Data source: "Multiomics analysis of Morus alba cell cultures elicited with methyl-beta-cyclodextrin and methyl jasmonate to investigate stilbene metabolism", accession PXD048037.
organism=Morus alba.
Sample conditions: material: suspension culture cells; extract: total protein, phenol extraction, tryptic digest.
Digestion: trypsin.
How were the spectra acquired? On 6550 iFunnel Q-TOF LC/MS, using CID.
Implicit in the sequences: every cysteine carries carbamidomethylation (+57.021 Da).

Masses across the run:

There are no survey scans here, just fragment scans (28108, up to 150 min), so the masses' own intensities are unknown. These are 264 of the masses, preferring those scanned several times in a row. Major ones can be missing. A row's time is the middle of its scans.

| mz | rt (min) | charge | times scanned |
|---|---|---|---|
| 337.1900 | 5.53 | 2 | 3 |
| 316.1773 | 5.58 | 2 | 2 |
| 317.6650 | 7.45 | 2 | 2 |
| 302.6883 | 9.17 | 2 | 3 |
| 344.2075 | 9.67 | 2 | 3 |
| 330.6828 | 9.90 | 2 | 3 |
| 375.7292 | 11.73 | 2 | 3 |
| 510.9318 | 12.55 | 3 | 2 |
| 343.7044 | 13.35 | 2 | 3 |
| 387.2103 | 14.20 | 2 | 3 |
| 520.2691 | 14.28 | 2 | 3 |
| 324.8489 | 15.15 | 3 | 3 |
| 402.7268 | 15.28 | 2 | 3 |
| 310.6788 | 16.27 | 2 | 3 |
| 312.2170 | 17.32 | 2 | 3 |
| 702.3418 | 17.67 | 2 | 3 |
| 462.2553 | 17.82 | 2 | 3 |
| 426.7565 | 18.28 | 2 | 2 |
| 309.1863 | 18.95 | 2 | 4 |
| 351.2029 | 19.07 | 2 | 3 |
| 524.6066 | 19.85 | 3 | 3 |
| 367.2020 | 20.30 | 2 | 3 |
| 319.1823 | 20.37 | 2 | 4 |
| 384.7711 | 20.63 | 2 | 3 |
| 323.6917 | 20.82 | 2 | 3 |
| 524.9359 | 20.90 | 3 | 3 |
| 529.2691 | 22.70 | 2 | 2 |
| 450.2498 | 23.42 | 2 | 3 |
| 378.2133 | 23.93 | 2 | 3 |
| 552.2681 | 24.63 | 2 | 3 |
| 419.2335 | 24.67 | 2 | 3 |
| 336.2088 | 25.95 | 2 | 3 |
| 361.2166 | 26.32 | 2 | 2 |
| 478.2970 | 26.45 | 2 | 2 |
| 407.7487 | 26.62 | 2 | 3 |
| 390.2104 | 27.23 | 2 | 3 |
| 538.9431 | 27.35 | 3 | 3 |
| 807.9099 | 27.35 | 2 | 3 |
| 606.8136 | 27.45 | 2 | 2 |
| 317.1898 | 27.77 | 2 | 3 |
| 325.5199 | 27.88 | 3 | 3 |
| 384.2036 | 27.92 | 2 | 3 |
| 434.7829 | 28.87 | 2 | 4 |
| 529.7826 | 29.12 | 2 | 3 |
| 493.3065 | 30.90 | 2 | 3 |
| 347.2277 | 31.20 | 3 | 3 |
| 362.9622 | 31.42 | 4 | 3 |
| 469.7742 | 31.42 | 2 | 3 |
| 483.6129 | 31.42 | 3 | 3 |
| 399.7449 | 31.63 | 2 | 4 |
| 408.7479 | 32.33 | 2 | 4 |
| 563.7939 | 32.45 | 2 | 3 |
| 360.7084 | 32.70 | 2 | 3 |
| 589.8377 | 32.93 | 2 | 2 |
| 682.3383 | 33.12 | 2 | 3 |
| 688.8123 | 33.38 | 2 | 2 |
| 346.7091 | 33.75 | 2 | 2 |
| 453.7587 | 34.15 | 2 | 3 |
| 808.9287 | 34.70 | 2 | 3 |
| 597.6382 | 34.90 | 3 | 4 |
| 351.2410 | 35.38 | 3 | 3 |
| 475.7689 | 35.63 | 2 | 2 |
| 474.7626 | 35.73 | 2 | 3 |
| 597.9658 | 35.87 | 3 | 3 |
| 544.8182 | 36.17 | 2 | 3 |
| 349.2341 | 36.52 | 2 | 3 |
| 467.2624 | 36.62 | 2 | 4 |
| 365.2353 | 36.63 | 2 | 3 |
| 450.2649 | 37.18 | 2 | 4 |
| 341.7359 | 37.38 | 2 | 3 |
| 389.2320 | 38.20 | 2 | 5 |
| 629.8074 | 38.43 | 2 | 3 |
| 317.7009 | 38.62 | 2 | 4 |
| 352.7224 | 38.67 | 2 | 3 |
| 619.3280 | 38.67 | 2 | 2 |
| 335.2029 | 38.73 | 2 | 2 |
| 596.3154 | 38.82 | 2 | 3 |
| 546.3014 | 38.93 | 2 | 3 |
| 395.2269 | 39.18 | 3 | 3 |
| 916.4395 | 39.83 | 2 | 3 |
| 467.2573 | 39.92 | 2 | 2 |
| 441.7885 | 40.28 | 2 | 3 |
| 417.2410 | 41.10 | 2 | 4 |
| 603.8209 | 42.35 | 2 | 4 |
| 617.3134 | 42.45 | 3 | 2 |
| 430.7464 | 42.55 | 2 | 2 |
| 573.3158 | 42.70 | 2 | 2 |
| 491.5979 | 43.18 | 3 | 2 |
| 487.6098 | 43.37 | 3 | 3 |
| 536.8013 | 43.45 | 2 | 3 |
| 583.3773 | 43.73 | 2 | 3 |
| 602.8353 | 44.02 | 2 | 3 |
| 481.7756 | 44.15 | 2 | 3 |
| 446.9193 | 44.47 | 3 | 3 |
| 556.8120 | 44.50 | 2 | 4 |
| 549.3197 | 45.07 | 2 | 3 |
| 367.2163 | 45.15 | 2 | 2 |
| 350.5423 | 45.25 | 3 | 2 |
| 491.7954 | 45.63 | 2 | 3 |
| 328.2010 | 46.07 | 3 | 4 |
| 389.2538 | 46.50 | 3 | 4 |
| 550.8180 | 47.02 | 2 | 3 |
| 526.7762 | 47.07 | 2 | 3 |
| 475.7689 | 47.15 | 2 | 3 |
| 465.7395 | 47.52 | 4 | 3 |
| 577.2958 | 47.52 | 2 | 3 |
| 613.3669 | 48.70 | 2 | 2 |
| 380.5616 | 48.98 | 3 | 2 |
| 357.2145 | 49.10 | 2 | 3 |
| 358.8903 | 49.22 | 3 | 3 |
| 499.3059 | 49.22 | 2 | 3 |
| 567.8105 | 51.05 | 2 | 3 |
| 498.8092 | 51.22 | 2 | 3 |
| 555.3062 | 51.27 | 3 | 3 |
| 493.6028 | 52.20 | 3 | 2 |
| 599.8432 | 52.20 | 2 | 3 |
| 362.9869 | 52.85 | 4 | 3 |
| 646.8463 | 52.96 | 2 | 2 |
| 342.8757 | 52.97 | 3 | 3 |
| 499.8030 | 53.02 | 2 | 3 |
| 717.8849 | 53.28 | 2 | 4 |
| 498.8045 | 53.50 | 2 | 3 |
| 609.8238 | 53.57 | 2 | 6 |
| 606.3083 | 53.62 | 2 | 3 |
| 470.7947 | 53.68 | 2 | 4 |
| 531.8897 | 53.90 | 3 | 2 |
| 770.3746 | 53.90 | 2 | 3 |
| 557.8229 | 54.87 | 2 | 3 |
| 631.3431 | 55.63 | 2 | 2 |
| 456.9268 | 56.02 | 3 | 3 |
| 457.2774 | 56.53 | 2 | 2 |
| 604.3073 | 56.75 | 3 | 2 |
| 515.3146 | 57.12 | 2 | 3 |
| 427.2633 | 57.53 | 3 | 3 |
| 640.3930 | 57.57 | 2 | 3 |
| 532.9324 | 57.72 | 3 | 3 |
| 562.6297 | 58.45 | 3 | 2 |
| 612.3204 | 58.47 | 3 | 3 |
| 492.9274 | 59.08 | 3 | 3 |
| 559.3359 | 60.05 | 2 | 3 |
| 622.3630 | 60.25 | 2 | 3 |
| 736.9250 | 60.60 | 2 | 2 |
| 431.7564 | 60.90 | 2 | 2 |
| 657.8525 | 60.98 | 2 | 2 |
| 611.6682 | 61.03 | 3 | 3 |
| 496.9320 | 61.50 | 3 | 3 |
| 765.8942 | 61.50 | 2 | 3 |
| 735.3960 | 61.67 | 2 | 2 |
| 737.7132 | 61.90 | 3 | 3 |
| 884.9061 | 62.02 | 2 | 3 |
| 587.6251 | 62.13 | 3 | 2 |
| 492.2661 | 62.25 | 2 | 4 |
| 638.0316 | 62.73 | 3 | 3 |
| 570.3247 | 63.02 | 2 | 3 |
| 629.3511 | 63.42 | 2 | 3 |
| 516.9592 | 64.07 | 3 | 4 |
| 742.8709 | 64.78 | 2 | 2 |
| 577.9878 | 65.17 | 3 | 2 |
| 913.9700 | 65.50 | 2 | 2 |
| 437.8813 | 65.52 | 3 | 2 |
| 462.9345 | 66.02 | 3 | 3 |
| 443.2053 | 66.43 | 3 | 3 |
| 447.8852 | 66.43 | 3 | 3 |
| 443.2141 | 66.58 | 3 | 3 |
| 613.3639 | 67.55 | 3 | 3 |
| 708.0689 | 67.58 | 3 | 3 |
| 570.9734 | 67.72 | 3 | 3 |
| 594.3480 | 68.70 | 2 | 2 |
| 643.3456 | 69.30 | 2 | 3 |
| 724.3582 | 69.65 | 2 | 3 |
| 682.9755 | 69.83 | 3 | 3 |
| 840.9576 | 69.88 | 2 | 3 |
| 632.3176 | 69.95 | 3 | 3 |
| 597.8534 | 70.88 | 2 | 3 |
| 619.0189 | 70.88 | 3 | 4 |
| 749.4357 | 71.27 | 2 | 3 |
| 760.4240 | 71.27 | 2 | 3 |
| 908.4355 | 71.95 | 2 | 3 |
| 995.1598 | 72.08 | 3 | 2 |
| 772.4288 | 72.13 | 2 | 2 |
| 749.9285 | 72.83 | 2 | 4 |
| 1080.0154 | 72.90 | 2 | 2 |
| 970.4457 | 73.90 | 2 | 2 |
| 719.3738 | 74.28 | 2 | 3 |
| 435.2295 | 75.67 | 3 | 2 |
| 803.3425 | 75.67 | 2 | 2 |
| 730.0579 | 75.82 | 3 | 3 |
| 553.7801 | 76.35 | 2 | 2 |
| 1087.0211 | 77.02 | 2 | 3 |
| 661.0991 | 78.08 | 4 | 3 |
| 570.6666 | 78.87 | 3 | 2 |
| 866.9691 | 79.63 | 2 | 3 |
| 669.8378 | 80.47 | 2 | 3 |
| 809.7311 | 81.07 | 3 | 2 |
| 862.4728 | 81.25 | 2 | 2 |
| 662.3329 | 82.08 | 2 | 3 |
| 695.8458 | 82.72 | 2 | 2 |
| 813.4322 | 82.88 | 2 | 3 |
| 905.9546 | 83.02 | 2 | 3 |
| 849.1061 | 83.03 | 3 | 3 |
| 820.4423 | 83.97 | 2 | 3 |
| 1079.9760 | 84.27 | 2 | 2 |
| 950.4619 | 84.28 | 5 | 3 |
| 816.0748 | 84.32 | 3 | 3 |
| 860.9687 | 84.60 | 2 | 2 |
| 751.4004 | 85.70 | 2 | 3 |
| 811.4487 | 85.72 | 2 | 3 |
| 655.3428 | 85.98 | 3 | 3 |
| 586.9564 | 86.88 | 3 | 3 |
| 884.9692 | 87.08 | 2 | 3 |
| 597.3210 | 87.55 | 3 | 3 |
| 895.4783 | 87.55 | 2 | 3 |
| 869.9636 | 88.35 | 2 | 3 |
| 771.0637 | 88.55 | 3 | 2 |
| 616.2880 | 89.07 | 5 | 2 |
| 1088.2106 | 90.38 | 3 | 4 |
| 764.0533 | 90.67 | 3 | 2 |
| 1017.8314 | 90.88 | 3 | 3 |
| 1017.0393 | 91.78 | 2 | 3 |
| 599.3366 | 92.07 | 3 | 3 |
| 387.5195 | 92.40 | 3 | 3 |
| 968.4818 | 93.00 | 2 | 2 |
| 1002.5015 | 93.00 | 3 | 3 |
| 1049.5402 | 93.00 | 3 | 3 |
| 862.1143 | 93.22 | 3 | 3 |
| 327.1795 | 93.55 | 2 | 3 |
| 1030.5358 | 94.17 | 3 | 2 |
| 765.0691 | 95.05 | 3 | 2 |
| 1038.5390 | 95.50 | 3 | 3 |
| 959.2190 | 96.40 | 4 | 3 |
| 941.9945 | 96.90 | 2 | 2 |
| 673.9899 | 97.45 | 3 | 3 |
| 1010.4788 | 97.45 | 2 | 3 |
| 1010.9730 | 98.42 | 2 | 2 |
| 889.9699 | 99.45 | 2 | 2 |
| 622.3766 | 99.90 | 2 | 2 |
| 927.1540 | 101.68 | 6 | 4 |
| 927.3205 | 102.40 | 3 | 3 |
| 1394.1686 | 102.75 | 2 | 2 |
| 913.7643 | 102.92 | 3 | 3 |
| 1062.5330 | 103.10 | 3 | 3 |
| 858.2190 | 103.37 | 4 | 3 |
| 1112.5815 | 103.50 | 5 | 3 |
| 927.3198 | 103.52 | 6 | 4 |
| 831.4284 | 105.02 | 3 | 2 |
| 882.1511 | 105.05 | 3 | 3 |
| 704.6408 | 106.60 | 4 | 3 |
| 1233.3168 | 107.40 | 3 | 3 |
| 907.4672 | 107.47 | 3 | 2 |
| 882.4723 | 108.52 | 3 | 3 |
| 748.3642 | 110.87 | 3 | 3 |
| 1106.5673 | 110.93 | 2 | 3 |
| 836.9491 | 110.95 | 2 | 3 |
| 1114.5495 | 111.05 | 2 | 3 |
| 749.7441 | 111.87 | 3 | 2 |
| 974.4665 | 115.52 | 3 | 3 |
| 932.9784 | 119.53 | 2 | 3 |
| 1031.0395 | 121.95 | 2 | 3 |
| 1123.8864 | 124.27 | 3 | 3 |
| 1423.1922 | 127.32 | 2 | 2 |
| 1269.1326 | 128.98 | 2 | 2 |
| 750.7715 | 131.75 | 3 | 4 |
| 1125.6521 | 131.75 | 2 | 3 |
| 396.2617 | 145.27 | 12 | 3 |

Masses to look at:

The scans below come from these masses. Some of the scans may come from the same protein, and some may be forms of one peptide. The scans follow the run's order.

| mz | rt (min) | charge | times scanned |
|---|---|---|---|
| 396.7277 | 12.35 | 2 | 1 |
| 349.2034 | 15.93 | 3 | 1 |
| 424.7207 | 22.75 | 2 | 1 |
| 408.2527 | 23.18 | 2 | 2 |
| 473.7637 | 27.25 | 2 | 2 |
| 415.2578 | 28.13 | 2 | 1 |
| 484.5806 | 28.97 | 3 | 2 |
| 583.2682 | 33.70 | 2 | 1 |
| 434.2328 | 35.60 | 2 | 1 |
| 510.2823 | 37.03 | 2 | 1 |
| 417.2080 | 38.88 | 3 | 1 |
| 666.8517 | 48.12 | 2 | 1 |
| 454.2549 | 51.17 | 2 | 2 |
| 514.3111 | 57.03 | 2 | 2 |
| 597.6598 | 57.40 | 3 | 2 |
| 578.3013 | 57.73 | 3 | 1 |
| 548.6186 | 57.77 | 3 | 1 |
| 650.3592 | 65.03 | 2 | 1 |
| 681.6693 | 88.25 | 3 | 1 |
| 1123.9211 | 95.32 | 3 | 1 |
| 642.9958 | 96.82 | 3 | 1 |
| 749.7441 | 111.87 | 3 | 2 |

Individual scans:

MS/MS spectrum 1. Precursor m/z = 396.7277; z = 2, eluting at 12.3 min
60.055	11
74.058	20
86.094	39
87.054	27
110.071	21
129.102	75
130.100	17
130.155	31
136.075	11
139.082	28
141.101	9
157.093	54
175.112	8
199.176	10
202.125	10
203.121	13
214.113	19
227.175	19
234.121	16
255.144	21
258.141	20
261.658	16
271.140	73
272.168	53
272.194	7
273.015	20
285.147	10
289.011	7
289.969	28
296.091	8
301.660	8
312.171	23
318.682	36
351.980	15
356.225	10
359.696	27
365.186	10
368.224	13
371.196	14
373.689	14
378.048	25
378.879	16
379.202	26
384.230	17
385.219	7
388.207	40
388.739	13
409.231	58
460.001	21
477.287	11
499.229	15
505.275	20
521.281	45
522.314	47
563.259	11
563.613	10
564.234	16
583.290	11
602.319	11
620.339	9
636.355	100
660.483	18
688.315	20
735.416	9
Peak labels: 86.094: imm L/I | 87.054: imm N | 110.071: imm H | 129.102: a2 | 255.144: y2-NH3 | 261.658: y4 2+ | 271.140: b3 | 272.168: y2 | 318.682: y5 2+ | 384.230: b4 | 388.207: parent-NH3 2+ | 409.231: y3 | 521.281: b5 | 522.314: y4 | 636.355: y5 | 735.416: y6
Putative peptide: GVNLHPR (98%)
Source protein: Glutathione reductase (GR, A0A6G8IU05, Morus alba)

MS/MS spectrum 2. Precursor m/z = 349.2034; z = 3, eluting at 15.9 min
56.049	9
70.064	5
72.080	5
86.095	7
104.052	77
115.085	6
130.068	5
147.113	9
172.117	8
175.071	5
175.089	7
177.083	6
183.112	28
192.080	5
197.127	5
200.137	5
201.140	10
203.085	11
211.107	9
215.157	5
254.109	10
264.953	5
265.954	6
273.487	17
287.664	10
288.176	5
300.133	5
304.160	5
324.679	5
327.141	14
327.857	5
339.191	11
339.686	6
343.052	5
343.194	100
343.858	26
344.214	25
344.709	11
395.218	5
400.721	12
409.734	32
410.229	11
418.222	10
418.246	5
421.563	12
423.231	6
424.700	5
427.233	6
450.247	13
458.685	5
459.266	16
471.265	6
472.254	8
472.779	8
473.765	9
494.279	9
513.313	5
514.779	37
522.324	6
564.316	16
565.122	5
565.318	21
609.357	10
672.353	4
Peak labels: 70.064: imm P | 72.080: imm V | 86.095: imm L/I | 104.052: imm M | 147.113: y1 | 175.071: internal SS | 200.137: a2 | 211.107: b2-NH3 | 287.664: y5 2+ | 343.194: parent-H2O 3+ | 344.214: y6 2+ | 400.721: y7-H2O 2+ | 409.734: y7 2+ | 418.222: y4 | 450.247: b8 2+ | 459.266: y8 2+ | 472.254: b4
Putative peptide: QVMIRPSSK (80%)
Source protein: 40S ribosomal protein S15a-1 (L484_025390, W9R286, Morus notabilis), if the peptide is right

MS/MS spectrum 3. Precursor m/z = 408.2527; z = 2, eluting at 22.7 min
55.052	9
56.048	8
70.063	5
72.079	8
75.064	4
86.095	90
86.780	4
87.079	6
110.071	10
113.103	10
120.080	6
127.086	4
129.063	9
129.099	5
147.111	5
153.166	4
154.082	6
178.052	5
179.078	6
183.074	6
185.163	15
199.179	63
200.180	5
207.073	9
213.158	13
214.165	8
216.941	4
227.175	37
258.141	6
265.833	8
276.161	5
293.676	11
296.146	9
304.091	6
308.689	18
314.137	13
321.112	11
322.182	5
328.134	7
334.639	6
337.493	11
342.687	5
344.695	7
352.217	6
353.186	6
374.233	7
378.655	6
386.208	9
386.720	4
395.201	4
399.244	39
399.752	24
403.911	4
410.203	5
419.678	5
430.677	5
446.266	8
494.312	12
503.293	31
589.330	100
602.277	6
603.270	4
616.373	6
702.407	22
Peak labels: 72.079: imm V | 86.095: imm L/I | 147.111: y1 | 199.179: a2 | 200.180: a2 13C | 227.175: b2 | 374.233: y4 | 399.244: parent-H2O 2+ | 589.330: y6 | 702.407: y7
Putative peptide: LLTNAGVK (85%)
Source protein: Glutathione reductase (GR, A0A6G8IU05, Morus alba)

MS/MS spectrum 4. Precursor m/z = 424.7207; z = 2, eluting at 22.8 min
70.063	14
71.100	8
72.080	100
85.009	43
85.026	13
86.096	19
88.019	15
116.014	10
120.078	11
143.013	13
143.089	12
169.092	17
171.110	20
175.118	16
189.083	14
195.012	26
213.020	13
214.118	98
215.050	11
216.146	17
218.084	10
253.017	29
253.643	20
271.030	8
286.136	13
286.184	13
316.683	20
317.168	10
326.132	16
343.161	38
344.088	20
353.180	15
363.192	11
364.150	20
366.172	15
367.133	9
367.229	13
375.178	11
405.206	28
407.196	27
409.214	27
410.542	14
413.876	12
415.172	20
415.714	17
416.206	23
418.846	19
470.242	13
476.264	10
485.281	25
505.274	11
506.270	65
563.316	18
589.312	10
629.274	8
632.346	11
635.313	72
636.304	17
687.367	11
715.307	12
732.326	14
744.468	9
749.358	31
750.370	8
Peak labels: 70.063: imm P | 72.080: imm V | 175.118: y1 | 214.118: b2 | 253.643: y4 2+ | 326.132: b3-NH3 | 343.161: b3 | 366.172: y6-H2O 2+ | 375.178: y6 2+ | 409.214: y3 | 415.714: parent-H2O 2+ | 416.206: parent-NH3 2+ | 506.270: y4 | 635.313: y5 | 732.326: y6-NH3 | 749.358: y6
Putative peptide: VNEPSFR (90%)
Source protein: 31 kDa ribonucleoprotein (L484_017695, W9SGL6, Morus notabilis)

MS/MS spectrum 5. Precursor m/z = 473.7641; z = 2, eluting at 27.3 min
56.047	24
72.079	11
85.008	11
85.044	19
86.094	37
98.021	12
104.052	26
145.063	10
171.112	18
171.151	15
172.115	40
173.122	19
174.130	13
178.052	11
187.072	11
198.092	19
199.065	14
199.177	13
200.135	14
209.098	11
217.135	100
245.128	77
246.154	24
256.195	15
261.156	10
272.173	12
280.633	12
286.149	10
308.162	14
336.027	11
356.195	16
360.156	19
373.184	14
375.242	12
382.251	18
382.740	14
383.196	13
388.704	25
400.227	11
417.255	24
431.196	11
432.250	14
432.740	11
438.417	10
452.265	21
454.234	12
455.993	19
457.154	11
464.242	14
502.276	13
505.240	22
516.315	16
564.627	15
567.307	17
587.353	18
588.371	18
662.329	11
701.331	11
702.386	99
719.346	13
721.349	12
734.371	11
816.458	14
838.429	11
Peak labels: 72.079: imm V | 86.094: imm L/I | 104.052: imm M | 217.135: a2 | 245.128: b2 | 246.154: y2 | 360.156: b3 | 400.227: y3-NH3 | 417.255: y3 | 431.196: b4 | 516.315: y4 | 587.353: y5 | 702.386: y6
Putative peptide: MLDAVK[Carbamyl]AR (90%)
Source protein: WPP domain-containing protein (L484_006808, W9S572, Morus notabilis)

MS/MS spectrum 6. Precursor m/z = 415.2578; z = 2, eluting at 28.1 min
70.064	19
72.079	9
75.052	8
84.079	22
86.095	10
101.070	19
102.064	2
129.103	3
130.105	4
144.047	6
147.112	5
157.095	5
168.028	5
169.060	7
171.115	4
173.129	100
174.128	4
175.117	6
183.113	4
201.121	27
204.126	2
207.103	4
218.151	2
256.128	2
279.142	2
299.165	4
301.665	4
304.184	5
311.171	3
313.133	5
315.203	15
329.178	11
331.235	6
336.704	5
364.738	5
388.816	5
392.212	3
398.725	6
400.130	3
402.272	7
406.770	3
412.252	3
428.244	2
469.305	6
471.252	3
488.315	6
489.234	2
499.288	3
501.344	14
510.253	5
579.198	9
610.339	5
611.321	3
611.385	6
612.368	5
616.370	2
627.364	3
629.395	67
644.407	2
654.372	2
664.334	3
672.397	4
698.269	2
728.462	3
Peak labels: 72.079: imm V | 86.095: imm L/I | 101.070: imm Q | 129.103: y1-H2O | 147.112: y1 | 173.129: a2 | 183.113: b2-H2O | 201.121: b2 | 218.151: y2 | 311.171: b3-H2O | 315.203: y6 2+ | 329.178: b3 | 331.235: y3 | 364.738: y7 2+ | 402.272: y4 | 412.252: internal QVAL | 428.244: b4 | 499.288: b5 | 501.344: y5 | 612.368: b6 | 629.395: y6 | 728.462: y7
Putative peptide: TVQVALAK (90%)
Source protein: Microtubule-associated protein 70-2 (L484_005541, W9QPZ4, Morus notabilis)

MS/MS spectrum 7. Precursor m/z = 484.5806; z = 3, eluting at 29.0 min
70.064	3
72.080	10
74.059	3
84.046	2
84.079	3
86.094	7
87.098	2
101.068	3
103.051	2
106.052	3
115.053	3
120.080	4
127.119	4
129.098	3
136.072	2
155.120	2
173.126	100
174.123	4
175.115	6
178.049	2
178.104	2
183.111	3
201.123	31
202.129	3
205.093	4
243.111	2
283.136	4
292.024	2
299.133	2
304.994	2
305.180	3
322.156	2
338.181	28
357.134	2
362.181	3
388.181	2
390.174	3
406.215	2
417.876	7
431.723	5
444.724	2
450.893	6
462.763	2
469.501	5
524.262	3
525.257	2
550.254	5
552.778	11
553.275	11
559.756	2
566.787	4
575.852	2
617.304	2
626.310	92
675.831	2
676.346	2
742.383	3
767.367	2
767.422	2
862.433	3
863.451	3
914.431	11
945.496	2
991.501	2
Peak labels: 70.064: imm P | 72.080: imm V | 74.059: a1 | 120.080: imm F | 173.126: a2 | 183.111: b2-H2O | 201.123: b2 | 338.181: y2 | 390.174: internal FGGQ | 417.876: y11 3+ | 431.723: y7 2+ | 524.262: y9 2+ | 550.254: y4 | 552.778: y10 2+ | 553.275: y10 2+ 13C | 617.304: y11-H2O 2+ | 626.310: y11 2+ | 675.831: y12 2+ | 862.433: y7
Putative peptide: TVFGGQPSKPDYR (99%)
Source protein: Glutathione reductase (GR, A0A6G8IU05, Morus alba)

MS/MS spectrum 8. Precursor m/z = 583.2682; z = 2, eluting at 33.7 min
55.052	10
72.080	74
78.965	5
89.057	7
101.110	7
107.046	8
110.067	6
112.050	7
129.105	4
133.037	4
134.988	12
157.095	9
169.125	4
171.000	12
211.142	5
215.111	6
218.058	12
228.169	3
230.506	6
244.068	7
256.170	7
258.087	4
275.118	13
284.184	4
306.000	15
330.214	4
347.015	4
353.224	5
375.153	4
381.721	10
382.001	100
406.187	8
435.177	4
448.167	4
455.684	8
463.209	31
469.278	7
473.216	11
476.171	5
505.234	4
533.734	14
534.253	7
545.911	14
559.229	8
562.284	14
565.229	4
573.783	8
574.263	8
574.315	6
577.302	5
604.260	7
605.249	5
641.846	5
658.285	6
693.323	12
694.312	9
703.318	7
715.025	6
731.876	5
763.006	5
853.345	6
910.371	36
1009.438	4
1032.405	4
Peak labels: 72.080: imm V | 157.095: b2 | 228.169: a3 | 256.170: b3 | 406.187: y3 | 448.167: internal VGCM | 455.684: y8 2+ | 463.209: y4 | 473.216: b5 | 533.734: y10 2+ | 562.284: y5 | 574.263: parent-H2O 2+ | 604.260: b6 | 693.323: y6 | 703.318: b7 | 853.345: y7 | 910.371: y8 | 1009.438: y9
Putative peptide: VGVGCMVGACR (99%)
Source protein: mannitol dehydrogenase (L484_002334, W9R066, Morus notabilis)

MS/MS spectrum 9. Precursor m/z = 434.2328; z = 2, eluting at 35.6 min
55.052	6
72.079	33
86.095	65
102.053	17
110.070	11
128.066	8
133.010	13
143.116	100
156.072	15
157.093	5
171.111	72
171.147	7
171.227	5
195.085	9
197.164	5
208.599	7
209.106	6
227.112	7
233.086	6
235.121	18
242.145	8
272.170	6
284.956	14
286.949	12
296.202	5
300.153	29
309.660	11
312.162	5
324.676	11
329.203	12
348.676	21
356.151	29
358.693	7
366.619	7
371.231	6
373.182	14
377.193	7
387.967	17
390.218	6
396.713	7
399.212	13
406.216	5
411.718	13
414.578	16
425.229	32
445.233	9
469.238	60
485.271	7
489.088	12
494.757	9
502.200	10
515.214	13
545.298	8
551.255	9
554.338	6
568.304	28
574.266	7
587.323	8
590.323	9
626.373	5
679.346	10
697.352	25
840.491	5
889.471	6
Peak labels: nothing assigned
Putative peptide: not identified

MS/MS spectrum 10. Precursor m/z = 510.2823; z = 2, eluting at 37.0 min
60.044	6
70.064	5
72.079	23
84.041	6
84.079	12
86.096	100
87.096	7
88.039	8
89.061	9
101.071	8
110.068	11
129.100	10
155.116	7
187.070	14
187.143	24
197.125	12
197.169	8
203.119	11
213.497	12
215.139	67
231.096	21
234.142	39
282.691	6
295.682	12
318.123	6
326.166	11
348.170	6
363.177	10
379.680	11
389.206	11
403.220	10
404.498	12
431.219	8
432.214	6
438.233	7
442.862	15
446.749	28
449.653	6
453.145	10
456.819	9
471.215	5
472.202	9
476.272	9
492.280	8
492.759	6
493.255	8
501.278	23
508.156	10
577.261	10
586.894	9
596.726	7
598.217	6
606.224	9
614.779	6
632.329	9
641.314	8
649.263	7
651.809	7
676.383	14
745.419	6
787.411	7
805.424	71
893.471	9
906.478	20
Peak labels: 60.044: imm S | 86.096: imm L/I | 187.143: a2 | 197.125: b2-H2O | 215.139: b2 | 231.096: internal TE | 234.142: y2 | 326.166: b3-H2O | 403.220: y7 2+ | 431.219: b4 | 476.272: y4 | 501.278: parent-H2O 2+ | 676.383: y6 | 787.411: y7-H2O | 805.424: y7 | 906.478: y8
Putative peptide: LTESLLESK (99%)
Source protein: Microtubule-associated protein 70-2 (L484_005541, W9QPZ4, Morus notabilis)

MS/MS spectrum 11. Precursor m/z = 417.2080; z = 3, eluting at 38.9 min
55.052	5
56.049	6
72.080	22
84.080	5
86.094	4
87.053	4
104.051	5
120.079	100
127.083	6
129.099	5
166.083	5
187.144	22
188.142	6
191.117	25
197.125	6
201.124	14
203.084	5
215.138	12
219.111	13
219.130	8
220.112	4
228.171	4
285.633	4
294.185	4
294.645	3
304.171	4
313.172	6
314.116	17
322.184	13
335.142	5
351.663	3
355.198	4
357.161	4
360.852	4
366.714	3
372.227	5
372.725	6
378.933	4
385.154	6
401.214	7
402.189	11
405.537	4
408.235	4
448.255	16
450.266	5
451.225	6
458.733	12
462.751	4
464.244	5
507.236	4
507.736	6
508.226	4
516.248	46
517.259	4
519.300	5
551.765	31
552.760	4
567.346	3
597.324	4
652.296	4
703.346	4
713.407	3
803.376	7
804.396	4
Peak labels: 86.094: imm L/I | 87.053: imm N | 120.079: imm F | 187.144: internal LT-CO | 191.117: a2 | 197.125: internal LT-H2O | 215.138: internal LT | 219.111: b2 | 294.645: y4 2+ | 304.171: y2-H2O | 322.184: y2 | 351.663: y5 2+ | 402.189: y6 2+ | 451.225: y3 | 458.733: y7 2+ | 507.236: y8-H2O 2+ | 507.736: y8-NH3 2+ | 516.248: y8 2+ | 551.765: y9 2+ | 803.376: y6
Putative peptide: FADLTNHEFR (90%)
Source protein: Vignain (L484_018940, W9RJW0, Morus notabilis)

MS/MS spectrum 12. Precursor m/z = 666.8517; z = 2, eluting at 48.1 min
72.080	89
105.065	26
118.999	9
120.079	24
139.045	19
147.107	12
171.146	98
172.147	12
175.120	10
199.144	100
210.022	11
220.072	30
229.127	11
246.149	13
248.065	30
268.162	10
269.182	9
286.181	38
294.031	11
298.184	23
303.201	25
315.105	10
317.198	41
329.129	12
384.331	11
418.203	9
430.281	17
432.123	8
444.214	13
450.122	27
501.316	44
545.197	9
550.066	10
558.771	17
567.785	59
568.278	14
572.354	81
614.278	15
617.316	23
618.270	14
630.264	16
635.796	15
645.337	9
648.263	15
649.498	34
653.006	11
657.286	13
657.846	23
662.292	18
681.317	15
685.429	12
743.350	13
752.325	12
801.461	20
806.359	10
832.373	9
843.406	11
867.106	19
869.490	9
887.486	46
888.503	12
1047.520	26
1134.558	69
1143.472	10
Peak labels: 72.080: imm V | 171.146: a2 | 172.147: a2 13C | 175.120: y1 | 199.144: b2 | 229.127: y2-NH3 | 268.162: b3-H2O | 286.181: b3 | 317.198: y3 | 430.281: y4 | 501.316: y5 | 558.771: y11-H2O 2+ | 567.785: y11 2+ | 572.354: y6 | 617.316: y12 2+ | 630.264: b6-H2O | 648.263: b6 | 657.846: parent-H2O 2+ | 685.429: y7 | 743.350: b7-H2O | 832.373: b8 | 869.490: y9-H2O | 887.486: y9 | 1047.520: y10 | 1134.558: y11
Putative peptide: VVSCSDIAAIAAR (99%)
Source protein: Peroxidase (L484_001961, W9SM58, Morus notabilis)

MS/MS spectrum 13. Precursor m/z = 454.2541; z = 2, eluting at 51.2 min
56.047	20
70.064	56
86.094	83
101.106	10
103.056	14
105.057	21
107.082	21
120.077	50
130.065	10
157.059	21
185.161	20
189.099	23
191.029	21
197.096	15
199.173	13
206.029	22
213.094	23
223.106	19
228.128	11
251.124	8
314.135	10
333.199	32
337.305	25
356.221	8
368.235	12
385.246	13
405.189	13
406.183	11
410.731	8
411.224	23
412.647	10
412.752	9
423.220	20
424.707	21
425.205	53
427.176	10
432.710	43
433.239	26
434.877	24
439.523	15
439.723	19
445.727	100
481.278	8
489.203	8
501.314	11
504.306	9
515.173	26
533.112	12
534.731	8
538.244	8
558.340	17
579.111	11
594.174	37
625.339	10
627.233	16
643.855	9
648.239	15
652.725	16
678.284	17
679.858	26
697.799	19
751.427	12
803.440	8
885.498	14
Peak labels: nothing assigned
Putative peptide: not identified

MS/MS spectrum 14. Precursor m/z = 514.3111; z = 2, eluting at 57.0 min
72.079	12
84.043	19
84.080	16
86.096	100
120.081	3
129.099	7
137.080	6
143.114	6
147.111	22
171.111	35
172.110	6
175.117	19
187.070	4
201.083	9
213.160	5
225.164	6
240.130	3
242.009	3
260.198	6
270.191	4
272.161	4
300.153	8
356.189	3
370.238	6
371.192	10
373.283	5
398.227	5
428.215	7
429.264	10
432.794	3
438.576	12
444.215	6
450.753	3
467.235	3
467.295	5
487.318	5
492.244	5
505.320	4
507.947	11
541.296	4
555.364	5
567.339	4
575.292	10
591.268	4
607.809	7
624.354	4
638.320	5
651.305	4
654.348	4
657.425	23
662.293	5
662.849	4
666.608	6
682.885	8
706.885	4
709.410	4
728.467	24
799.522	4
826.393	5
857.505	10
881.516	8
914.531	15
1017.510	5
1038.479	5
Peak labels: 84.043: imm E-H2O | 84.080: imm K-NH3 | 86.096: imm L/I | 147.111: y1 | 171.111: b2 | 187.070: internal GE | 260.198: y2 | 272.161: a3 | 300.153: b3 | 371.192: b4 | 373.283: y3 | 428.215: b5 | 429.264: y8 2+ | 487.318: y4 | 541.296: b6 | 638.320: b7-NH3 | 657.425: y6 | 728.467: y7 | 857.505: y8 | 881.516: b9 | 914.531: y9
Putative peptide: LGEAGLNLLK (99%)
Source protein: D-3-phosphoglycerate dehydrogenase (L484_027471, W9SMF3, Morus notabilis)

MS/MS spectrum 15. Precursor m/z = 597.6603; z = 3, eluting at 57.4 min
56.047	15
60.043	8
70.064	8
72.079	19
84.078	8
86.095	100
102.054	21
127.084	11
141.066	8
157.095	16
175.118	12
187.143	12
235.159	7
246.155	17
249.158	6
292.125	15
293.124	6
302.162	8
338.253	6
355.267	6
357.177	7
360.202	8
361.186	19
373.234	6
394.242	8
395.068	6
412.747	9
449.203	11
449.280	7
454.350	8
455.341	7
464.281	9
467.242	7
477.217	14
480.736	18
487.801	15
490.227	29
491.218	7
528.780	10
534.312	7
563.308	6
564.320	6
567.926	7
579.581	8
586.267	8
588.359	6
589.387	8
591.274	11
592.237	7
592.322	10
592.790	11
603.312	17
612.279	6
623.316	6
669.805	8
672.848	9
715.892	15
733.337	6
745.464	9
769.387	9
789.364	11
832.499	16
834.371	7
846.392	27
Peak labels: 72.079: imm V | 86.095: imm L/I | 102.054: imm E | 175.118: y1 | 246.155: y2 | 302.162: y5 2+ | 355.267: b3 | 357.177: internal LGGE | 361.186: y3 | 373.234: b7 2+ | 464.281: b9-H2O 2+ | 490.227: y4 | 603.312: y5 | 715.892: b14 2+ | 745.464: b7 | 789.364: y7 | 832.499: b8 | 846.392: y8
Putative peptide: KILVYGASLGGEIEDAR (99%)
Source protein: Glutathione reductase (GR, A0A6G8IU05, Morus alba)

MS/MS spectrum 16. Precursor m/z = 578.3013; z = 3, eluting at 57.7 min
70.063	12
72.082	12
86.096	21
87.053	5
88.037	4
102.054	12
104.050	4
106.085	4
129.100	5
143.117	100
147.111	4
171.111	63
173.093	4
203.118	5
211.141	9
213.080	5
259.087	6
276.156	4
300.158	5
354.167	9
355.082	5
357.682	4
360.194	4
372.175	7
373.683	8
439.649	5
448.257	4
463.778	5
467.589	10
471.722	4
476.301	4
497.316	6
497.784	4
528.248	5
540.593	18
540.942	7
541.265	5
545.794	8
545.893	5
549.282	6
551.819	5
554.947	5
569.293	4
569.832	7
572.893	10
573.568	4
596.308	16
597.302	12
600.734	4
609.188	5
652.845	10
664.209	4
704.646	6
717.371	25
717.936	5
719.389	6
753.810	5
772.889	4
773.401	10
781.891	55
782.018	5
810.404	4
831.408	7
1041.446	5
Peak labels: 72.082: imm V | 86.096: imm L/I | 102.054: imm E | 143.117: a2 | 147.111: y1 | 171.111: b2 | 276.156: y2 | 300.158: b3 | 354.167: internal EEL-H2O | 360.194: y6 2+ | 372.175: internal EEL | 545.794: y9 2+ | 596.308: y10 2+ | 652.845: y11 2+ | 717.371: y12 2+ | 719.389: y6 | 772.889: y13-H2O 2+ | 781.891: y13 2+
Putative peptide: AVEELTEELSKVEEK (99%)
Source protein: Microtubule-associated protein 70-2 (L484_005541, W9QPZ4, Morus notabilis)

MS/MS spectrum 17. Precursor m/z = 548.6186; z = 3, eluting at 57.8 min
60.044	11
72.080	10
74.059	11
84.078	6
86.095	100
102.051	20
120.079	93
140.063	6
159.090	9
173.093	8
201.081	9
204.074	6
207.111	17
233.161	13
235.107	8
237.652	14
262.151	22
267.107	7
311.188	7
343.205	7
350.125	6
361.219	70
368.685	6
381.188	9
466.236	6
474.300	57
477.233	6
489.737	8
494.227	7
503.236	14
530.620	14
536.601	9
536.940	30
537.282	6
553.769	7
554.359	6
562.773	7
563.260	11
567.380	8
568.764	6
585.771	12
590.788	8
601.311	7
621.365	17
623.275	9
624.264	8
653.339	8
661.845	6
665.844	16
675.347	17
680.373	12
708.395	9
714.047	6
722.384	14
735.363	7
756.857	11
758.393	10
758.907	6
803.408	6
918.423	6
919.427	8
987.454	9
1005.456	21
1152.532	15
Peak labels: 60.044: imm S | 72.080: imm V | 86.095: imm L/I | 120.079: imm F | 173.093: a2 | 207.111: internal SF-CO | 235.107: internal SF | 237.652: y4 2+ | 262.151: y2 | 267.107: internal EH | 311.188: y5 2+ | 343.205: y3-H2O | 361.219: y3 | 474.300: y4 | 503.236: b10-H2O 2+ | 585.771: b11 2+ | 601.311: y11 2+ | 621.365: y5 | 665.844: y12 2+ | 675.347: b6-H2O | 708.395: y6 | 722.384: y13 2+ | 735.363: b14 2+ | 803.408: b8-H2O | 918.423: b9-H2O | 1005.456: b10-H2O | 1152.532: b11-H2O
Putative peptide: EAIEHLGADSFLVSR (99%)
Source protein: mannitol dehydrogenase (L484_002334, W9R066, Morus notabilis)

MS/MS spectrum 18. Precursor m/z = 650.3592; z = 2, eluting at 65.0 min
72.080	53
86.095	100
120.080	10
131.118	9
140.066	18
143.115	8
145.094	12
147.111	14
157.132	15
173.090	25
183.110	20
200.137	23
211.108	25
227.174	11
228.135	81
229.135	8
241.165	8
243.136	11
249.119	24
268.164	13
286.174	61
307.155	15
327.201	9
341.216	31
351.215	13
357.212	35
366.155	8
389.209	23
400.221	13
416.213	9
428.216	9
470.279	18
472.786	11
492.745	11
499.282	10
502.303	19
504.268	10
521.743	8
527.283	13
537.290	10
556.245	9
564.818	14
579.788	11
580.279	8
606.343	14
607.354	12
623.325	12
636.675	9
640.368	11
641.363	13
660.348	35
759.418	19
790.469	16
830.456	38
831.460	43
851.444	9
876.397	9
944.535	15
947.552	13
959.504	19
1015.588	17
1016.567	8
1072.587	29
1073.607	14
Peak labels: 72.080: imm V | 86.095: imm L/I | 147.111: y1 | 200.137: a2 | 211.108: b2-NH3 | 228.135: b2 | 327.201: internal AVGV | 341.216: b3 | 357.212: y3-H2O | 428.216: internal NLEA | 504.268: y4 | 640.368: b6 | 641.363: parent-H2O 2+ | 660.348: y6 | 759.418: y7 | 830.456: y8 | 959.504: y9 | 1072.587: y10
Putative peptide: LNLEAVGVELDK (99%)
Source protein: Glutathione reductase (GR, A0A6G8IU05, Morus alba)

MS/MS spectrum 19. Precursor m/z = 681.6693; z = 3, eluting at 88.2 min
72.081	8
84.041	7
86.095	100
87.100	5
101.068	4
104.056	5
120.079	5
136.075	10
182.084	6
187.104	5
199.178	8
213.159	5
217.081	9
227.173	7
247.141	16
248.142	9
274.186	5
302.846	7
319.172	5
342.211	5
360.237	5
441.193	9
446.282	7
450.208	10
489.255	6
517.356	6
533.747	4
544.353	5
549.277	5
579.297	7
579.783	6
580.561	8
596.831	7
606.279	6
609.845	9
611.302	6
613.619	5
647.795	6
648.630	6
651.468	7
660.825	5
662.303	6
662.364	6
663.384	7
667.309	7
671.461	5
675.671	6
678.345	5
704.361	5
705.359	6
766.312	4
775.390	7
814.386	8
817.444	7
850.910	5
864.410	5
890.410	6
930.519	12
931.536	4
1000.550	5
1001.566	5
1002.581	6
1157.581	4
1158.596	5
Peak labels: nothing assigned
Putative peptide: not identified

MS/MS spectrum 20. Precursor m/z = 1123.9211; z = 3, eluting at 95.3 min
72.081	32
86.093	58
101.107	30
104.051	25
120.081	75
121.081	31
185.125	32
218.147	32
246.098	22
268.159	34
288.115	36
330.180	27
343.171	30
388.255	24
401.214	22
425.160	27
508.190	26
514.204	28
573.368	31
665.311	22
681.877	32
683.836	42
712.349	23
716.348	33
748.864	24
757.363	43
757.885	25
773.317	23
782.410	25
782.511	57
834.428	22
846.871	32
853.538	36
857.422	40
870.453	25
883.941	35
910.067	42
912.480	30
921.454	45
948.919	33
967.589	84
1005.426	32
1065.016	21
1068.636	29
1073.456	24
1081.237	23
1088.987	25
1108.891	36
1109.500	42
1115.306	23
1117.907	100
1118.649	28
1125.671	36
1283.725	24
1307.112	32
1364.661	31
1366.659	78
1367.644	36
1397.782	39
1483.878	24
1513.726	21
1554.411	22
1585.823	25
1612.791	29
Peak labels: 72.081: imm V | 86.093: imm L/I | 101.107: imm K | 104.051: imm M | 120.081: imm F | 185.125: b2 | 218.147: y2 | 388.255: y4 | 683.836: b13 2+ | 757.363: b14 2+ | 782.511: y8 | 853.538: y9 | 857.422: b16 2+ | 870.453: y21-H2O 2+ | 883.941: b17-H2O 2+ | 921.454: b18 2+ | 967.589: y11 | 1068.636: y12 | 1117.907: parent-H2O 3+ | 1125.671: y13 | 1283.725: y15 | 1307.112: y29-NH3 2+ | 1366.659: b13 | 1397.782: y17 | 1513.726: b14 | 1585.823: y19 | 1612.791: b15
Putative peptide: ALIEEALHGSDMVFVTAGMGGGTGTGGAPIIAGIAK (90%)
Source protein: Cell division protein FtsZ-2-2-like protein (L484_015396, W9RNX7, Morus notabilis)

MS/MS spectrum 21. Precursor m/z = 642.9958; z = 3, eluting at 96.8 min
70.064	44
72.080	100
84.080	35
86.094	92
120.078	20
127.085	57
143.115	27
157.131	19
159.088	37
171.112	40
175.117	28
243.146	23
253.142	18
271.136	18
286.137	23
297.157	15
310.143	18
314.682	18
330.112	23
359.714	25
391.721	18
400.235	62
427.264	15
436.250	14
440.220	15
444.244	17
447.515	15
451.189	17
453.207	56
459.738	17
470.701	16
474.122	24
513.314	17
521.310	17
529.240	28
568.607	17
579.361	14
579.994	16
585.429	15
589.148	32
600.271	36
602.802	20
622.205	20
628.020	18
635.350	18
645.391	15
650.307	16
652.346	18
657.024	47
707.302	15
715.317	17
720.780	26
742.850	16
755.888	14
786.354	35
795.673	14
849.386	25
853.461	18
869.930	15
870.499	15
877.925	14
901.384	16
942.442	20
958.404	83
Peak labels: 72.080: imm V | 86.094: imm L/I | 120.078: imm F | 171.112: b2 | 175.117: y1 | 243.146: internal AK[Carbamyl] | 391.721: b8-NH3 2+ | 400.235: b8 2+ | 427.264: internal IAK[Carbamyl]A | 444.244: b5 | 451.189: y6 2+ | 453.207: y3 | 470.701: y7-H2O 2+ | 529.240: y8 2+ | 600.271: y4 | 650.307: y10 2+ | 786.354: y5 | 869.930: y15-H2O 2+ | 870.499: b9 | 901.384: y6 | 958.404: y7
Putative peptide: LGATTIAK[Carbamyl]AVGDWFYDR (90%)
Source protein: Pectin acetylesterase (L484_021346, W9SIN9, Morus notabilis)

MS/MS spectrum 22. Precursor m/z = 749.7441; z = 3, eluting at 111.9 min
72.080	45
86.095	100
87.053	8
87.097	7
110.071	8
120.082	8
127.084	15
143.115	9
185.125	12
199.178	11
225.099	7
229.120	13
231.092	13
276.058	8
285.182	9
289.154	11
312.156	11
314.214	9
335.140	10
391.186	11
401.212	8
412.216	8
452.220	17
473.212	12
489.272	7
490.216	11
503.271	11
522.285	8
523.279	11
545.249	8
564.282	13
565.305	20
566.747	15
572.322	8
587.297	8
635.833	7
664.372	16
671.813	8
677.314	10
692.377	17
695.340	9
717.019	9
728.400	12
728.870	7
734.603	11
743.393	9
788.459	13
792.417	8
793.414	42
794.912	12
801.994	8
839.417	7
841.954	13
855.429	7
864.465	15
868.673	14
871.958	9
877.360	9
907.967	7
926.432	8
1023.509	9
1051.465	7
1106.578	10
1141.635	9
Peak labels: 72.080: imm V | 86.095: imm L/I | 120.082: imm F | 185.125: b2 | 452.220: y3 | 489.272: y8 2+ | 565.305: y4 | 664.372: y5 | 793.414: y6 | 855.429: b8-NH3 | 864.465: y7 | 1106.578: y9 | 1141.635: b11
Putative peptide: LANLFNQAGIVEIAEVIYNR (90%)
Source protein: 31 kDa ribonucleoprotein (L484_017695, W9SGL6, Morus notabilis)

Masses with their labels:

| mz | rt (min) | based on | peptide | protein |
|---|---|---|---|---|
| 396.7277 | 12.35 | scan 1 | GVNLHPR | Glutathione reductase (A0A6G8IU05) |
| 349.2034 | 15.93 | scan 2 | QVMIRPSSK (uncertain) | 40S ribosomal protein S15a-1 (W9R286), if the peptide is right |
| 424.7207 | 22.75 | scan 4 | VNEPSFR | 31 kDa ribonucleoprotein (W9SGL6) |
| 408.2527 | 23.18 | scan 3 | LLTNAGVK | Glutathione reductase (A0A6G8IU05) |
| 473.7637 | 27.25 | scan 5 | MLDAVK[Carbamyl]AR | WPP domain-containing protein (W9S572) |
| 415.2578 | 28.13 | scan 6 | TVQVALAK | Microtubule-associated protein 70-2 (W9QPZ4) |
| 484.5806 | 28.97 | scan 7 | TVFGGQPSKPDYR | Glutathione reductase (A0A6G8IU05) |
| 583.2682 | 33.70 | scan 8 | VGVGCMVGACR | mannitol dehydrogenase (W9R066) |
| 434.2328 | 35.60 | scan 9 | not assigned | - |
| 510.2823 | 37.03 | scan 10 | LTESLLESK | Microtubule-associated protein 70-2 (W9QPZ4) |
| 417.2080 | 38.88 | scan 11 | FADLTNHEFR | Vignain (W9RJW0) |
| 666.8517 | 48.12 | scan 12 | VVSCSDIAAIAAR | Peroxidase (W9SM58) |
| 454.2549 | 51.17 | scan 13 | not assigned | - |
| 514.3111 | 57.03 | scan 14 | LGEAGLNLLK | D-3-phosphoglycerate dehydrogenase (W9SMF3) |
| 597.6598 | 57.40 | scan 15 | KILVYGASLGGEIEDAR | Glutathione reductase (A0A6G8IU05) |
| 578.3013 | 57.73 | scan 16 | AVEELTEELSKVEEK | Microtubule-associated protein 70-2 (W9QPZ4) |
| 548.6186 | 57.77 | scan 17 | EAIEHLGADSFLVSR | mannitol dehydrogenase (W9R066) |
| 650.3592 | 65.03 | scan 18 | LNLEAVGVELDK | Glutathione reductase (A0A6G8IU05) |
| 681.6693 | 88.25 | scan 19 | not assigned | - |
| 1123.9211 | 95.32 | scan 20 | ALIEEALHGSDMVFVTAGMGGGTGTGGAPIIAGIAK | Cell division protein FtsZ-2-2-like protein (W9RNX7) |
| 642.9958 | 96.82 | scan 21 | LGATTIAK[Carbamyl]AVGDWFYDR | Pectin acetylesterase (W9SIN9) |
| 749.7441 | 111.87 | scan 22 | LANLFNQAGIVEIAEVIYNR | 31 kDa ribonucleoprotein (W9SGL6) |

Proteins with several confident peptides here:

- Scans 1, 3, 7, 15 and 18: 5 peptides of Glutathione reductase (GR, A0A6G8IU05, Morus alba). These scans cover residues 79-95, 130-137, 255-261, 302-313 and 356-368 of its 496 residues.
- Scans 4 and 22: 2 peptides of 31 kDa ribonucleoprotein (L484_017695, W9SGL6, Morus notabilis). These scans cover residues 149-168 and 220-226 of its 343 residues.
- Scans 6, 10 and 16: 3 peptides of Microtubule-associated protein 70-2 (L484_005541, W9QPZ4, Morus notabilis). These scans cover residues 102-116, 119-127 and 212-219 of its 637 residues.
- Scans 8 and 17: 2 peptides of mannitol dehydrogenase (L484_002334, W9R066, Morus notabilis). These scans cover residues 94-104 and 222-236 of its 364 residues.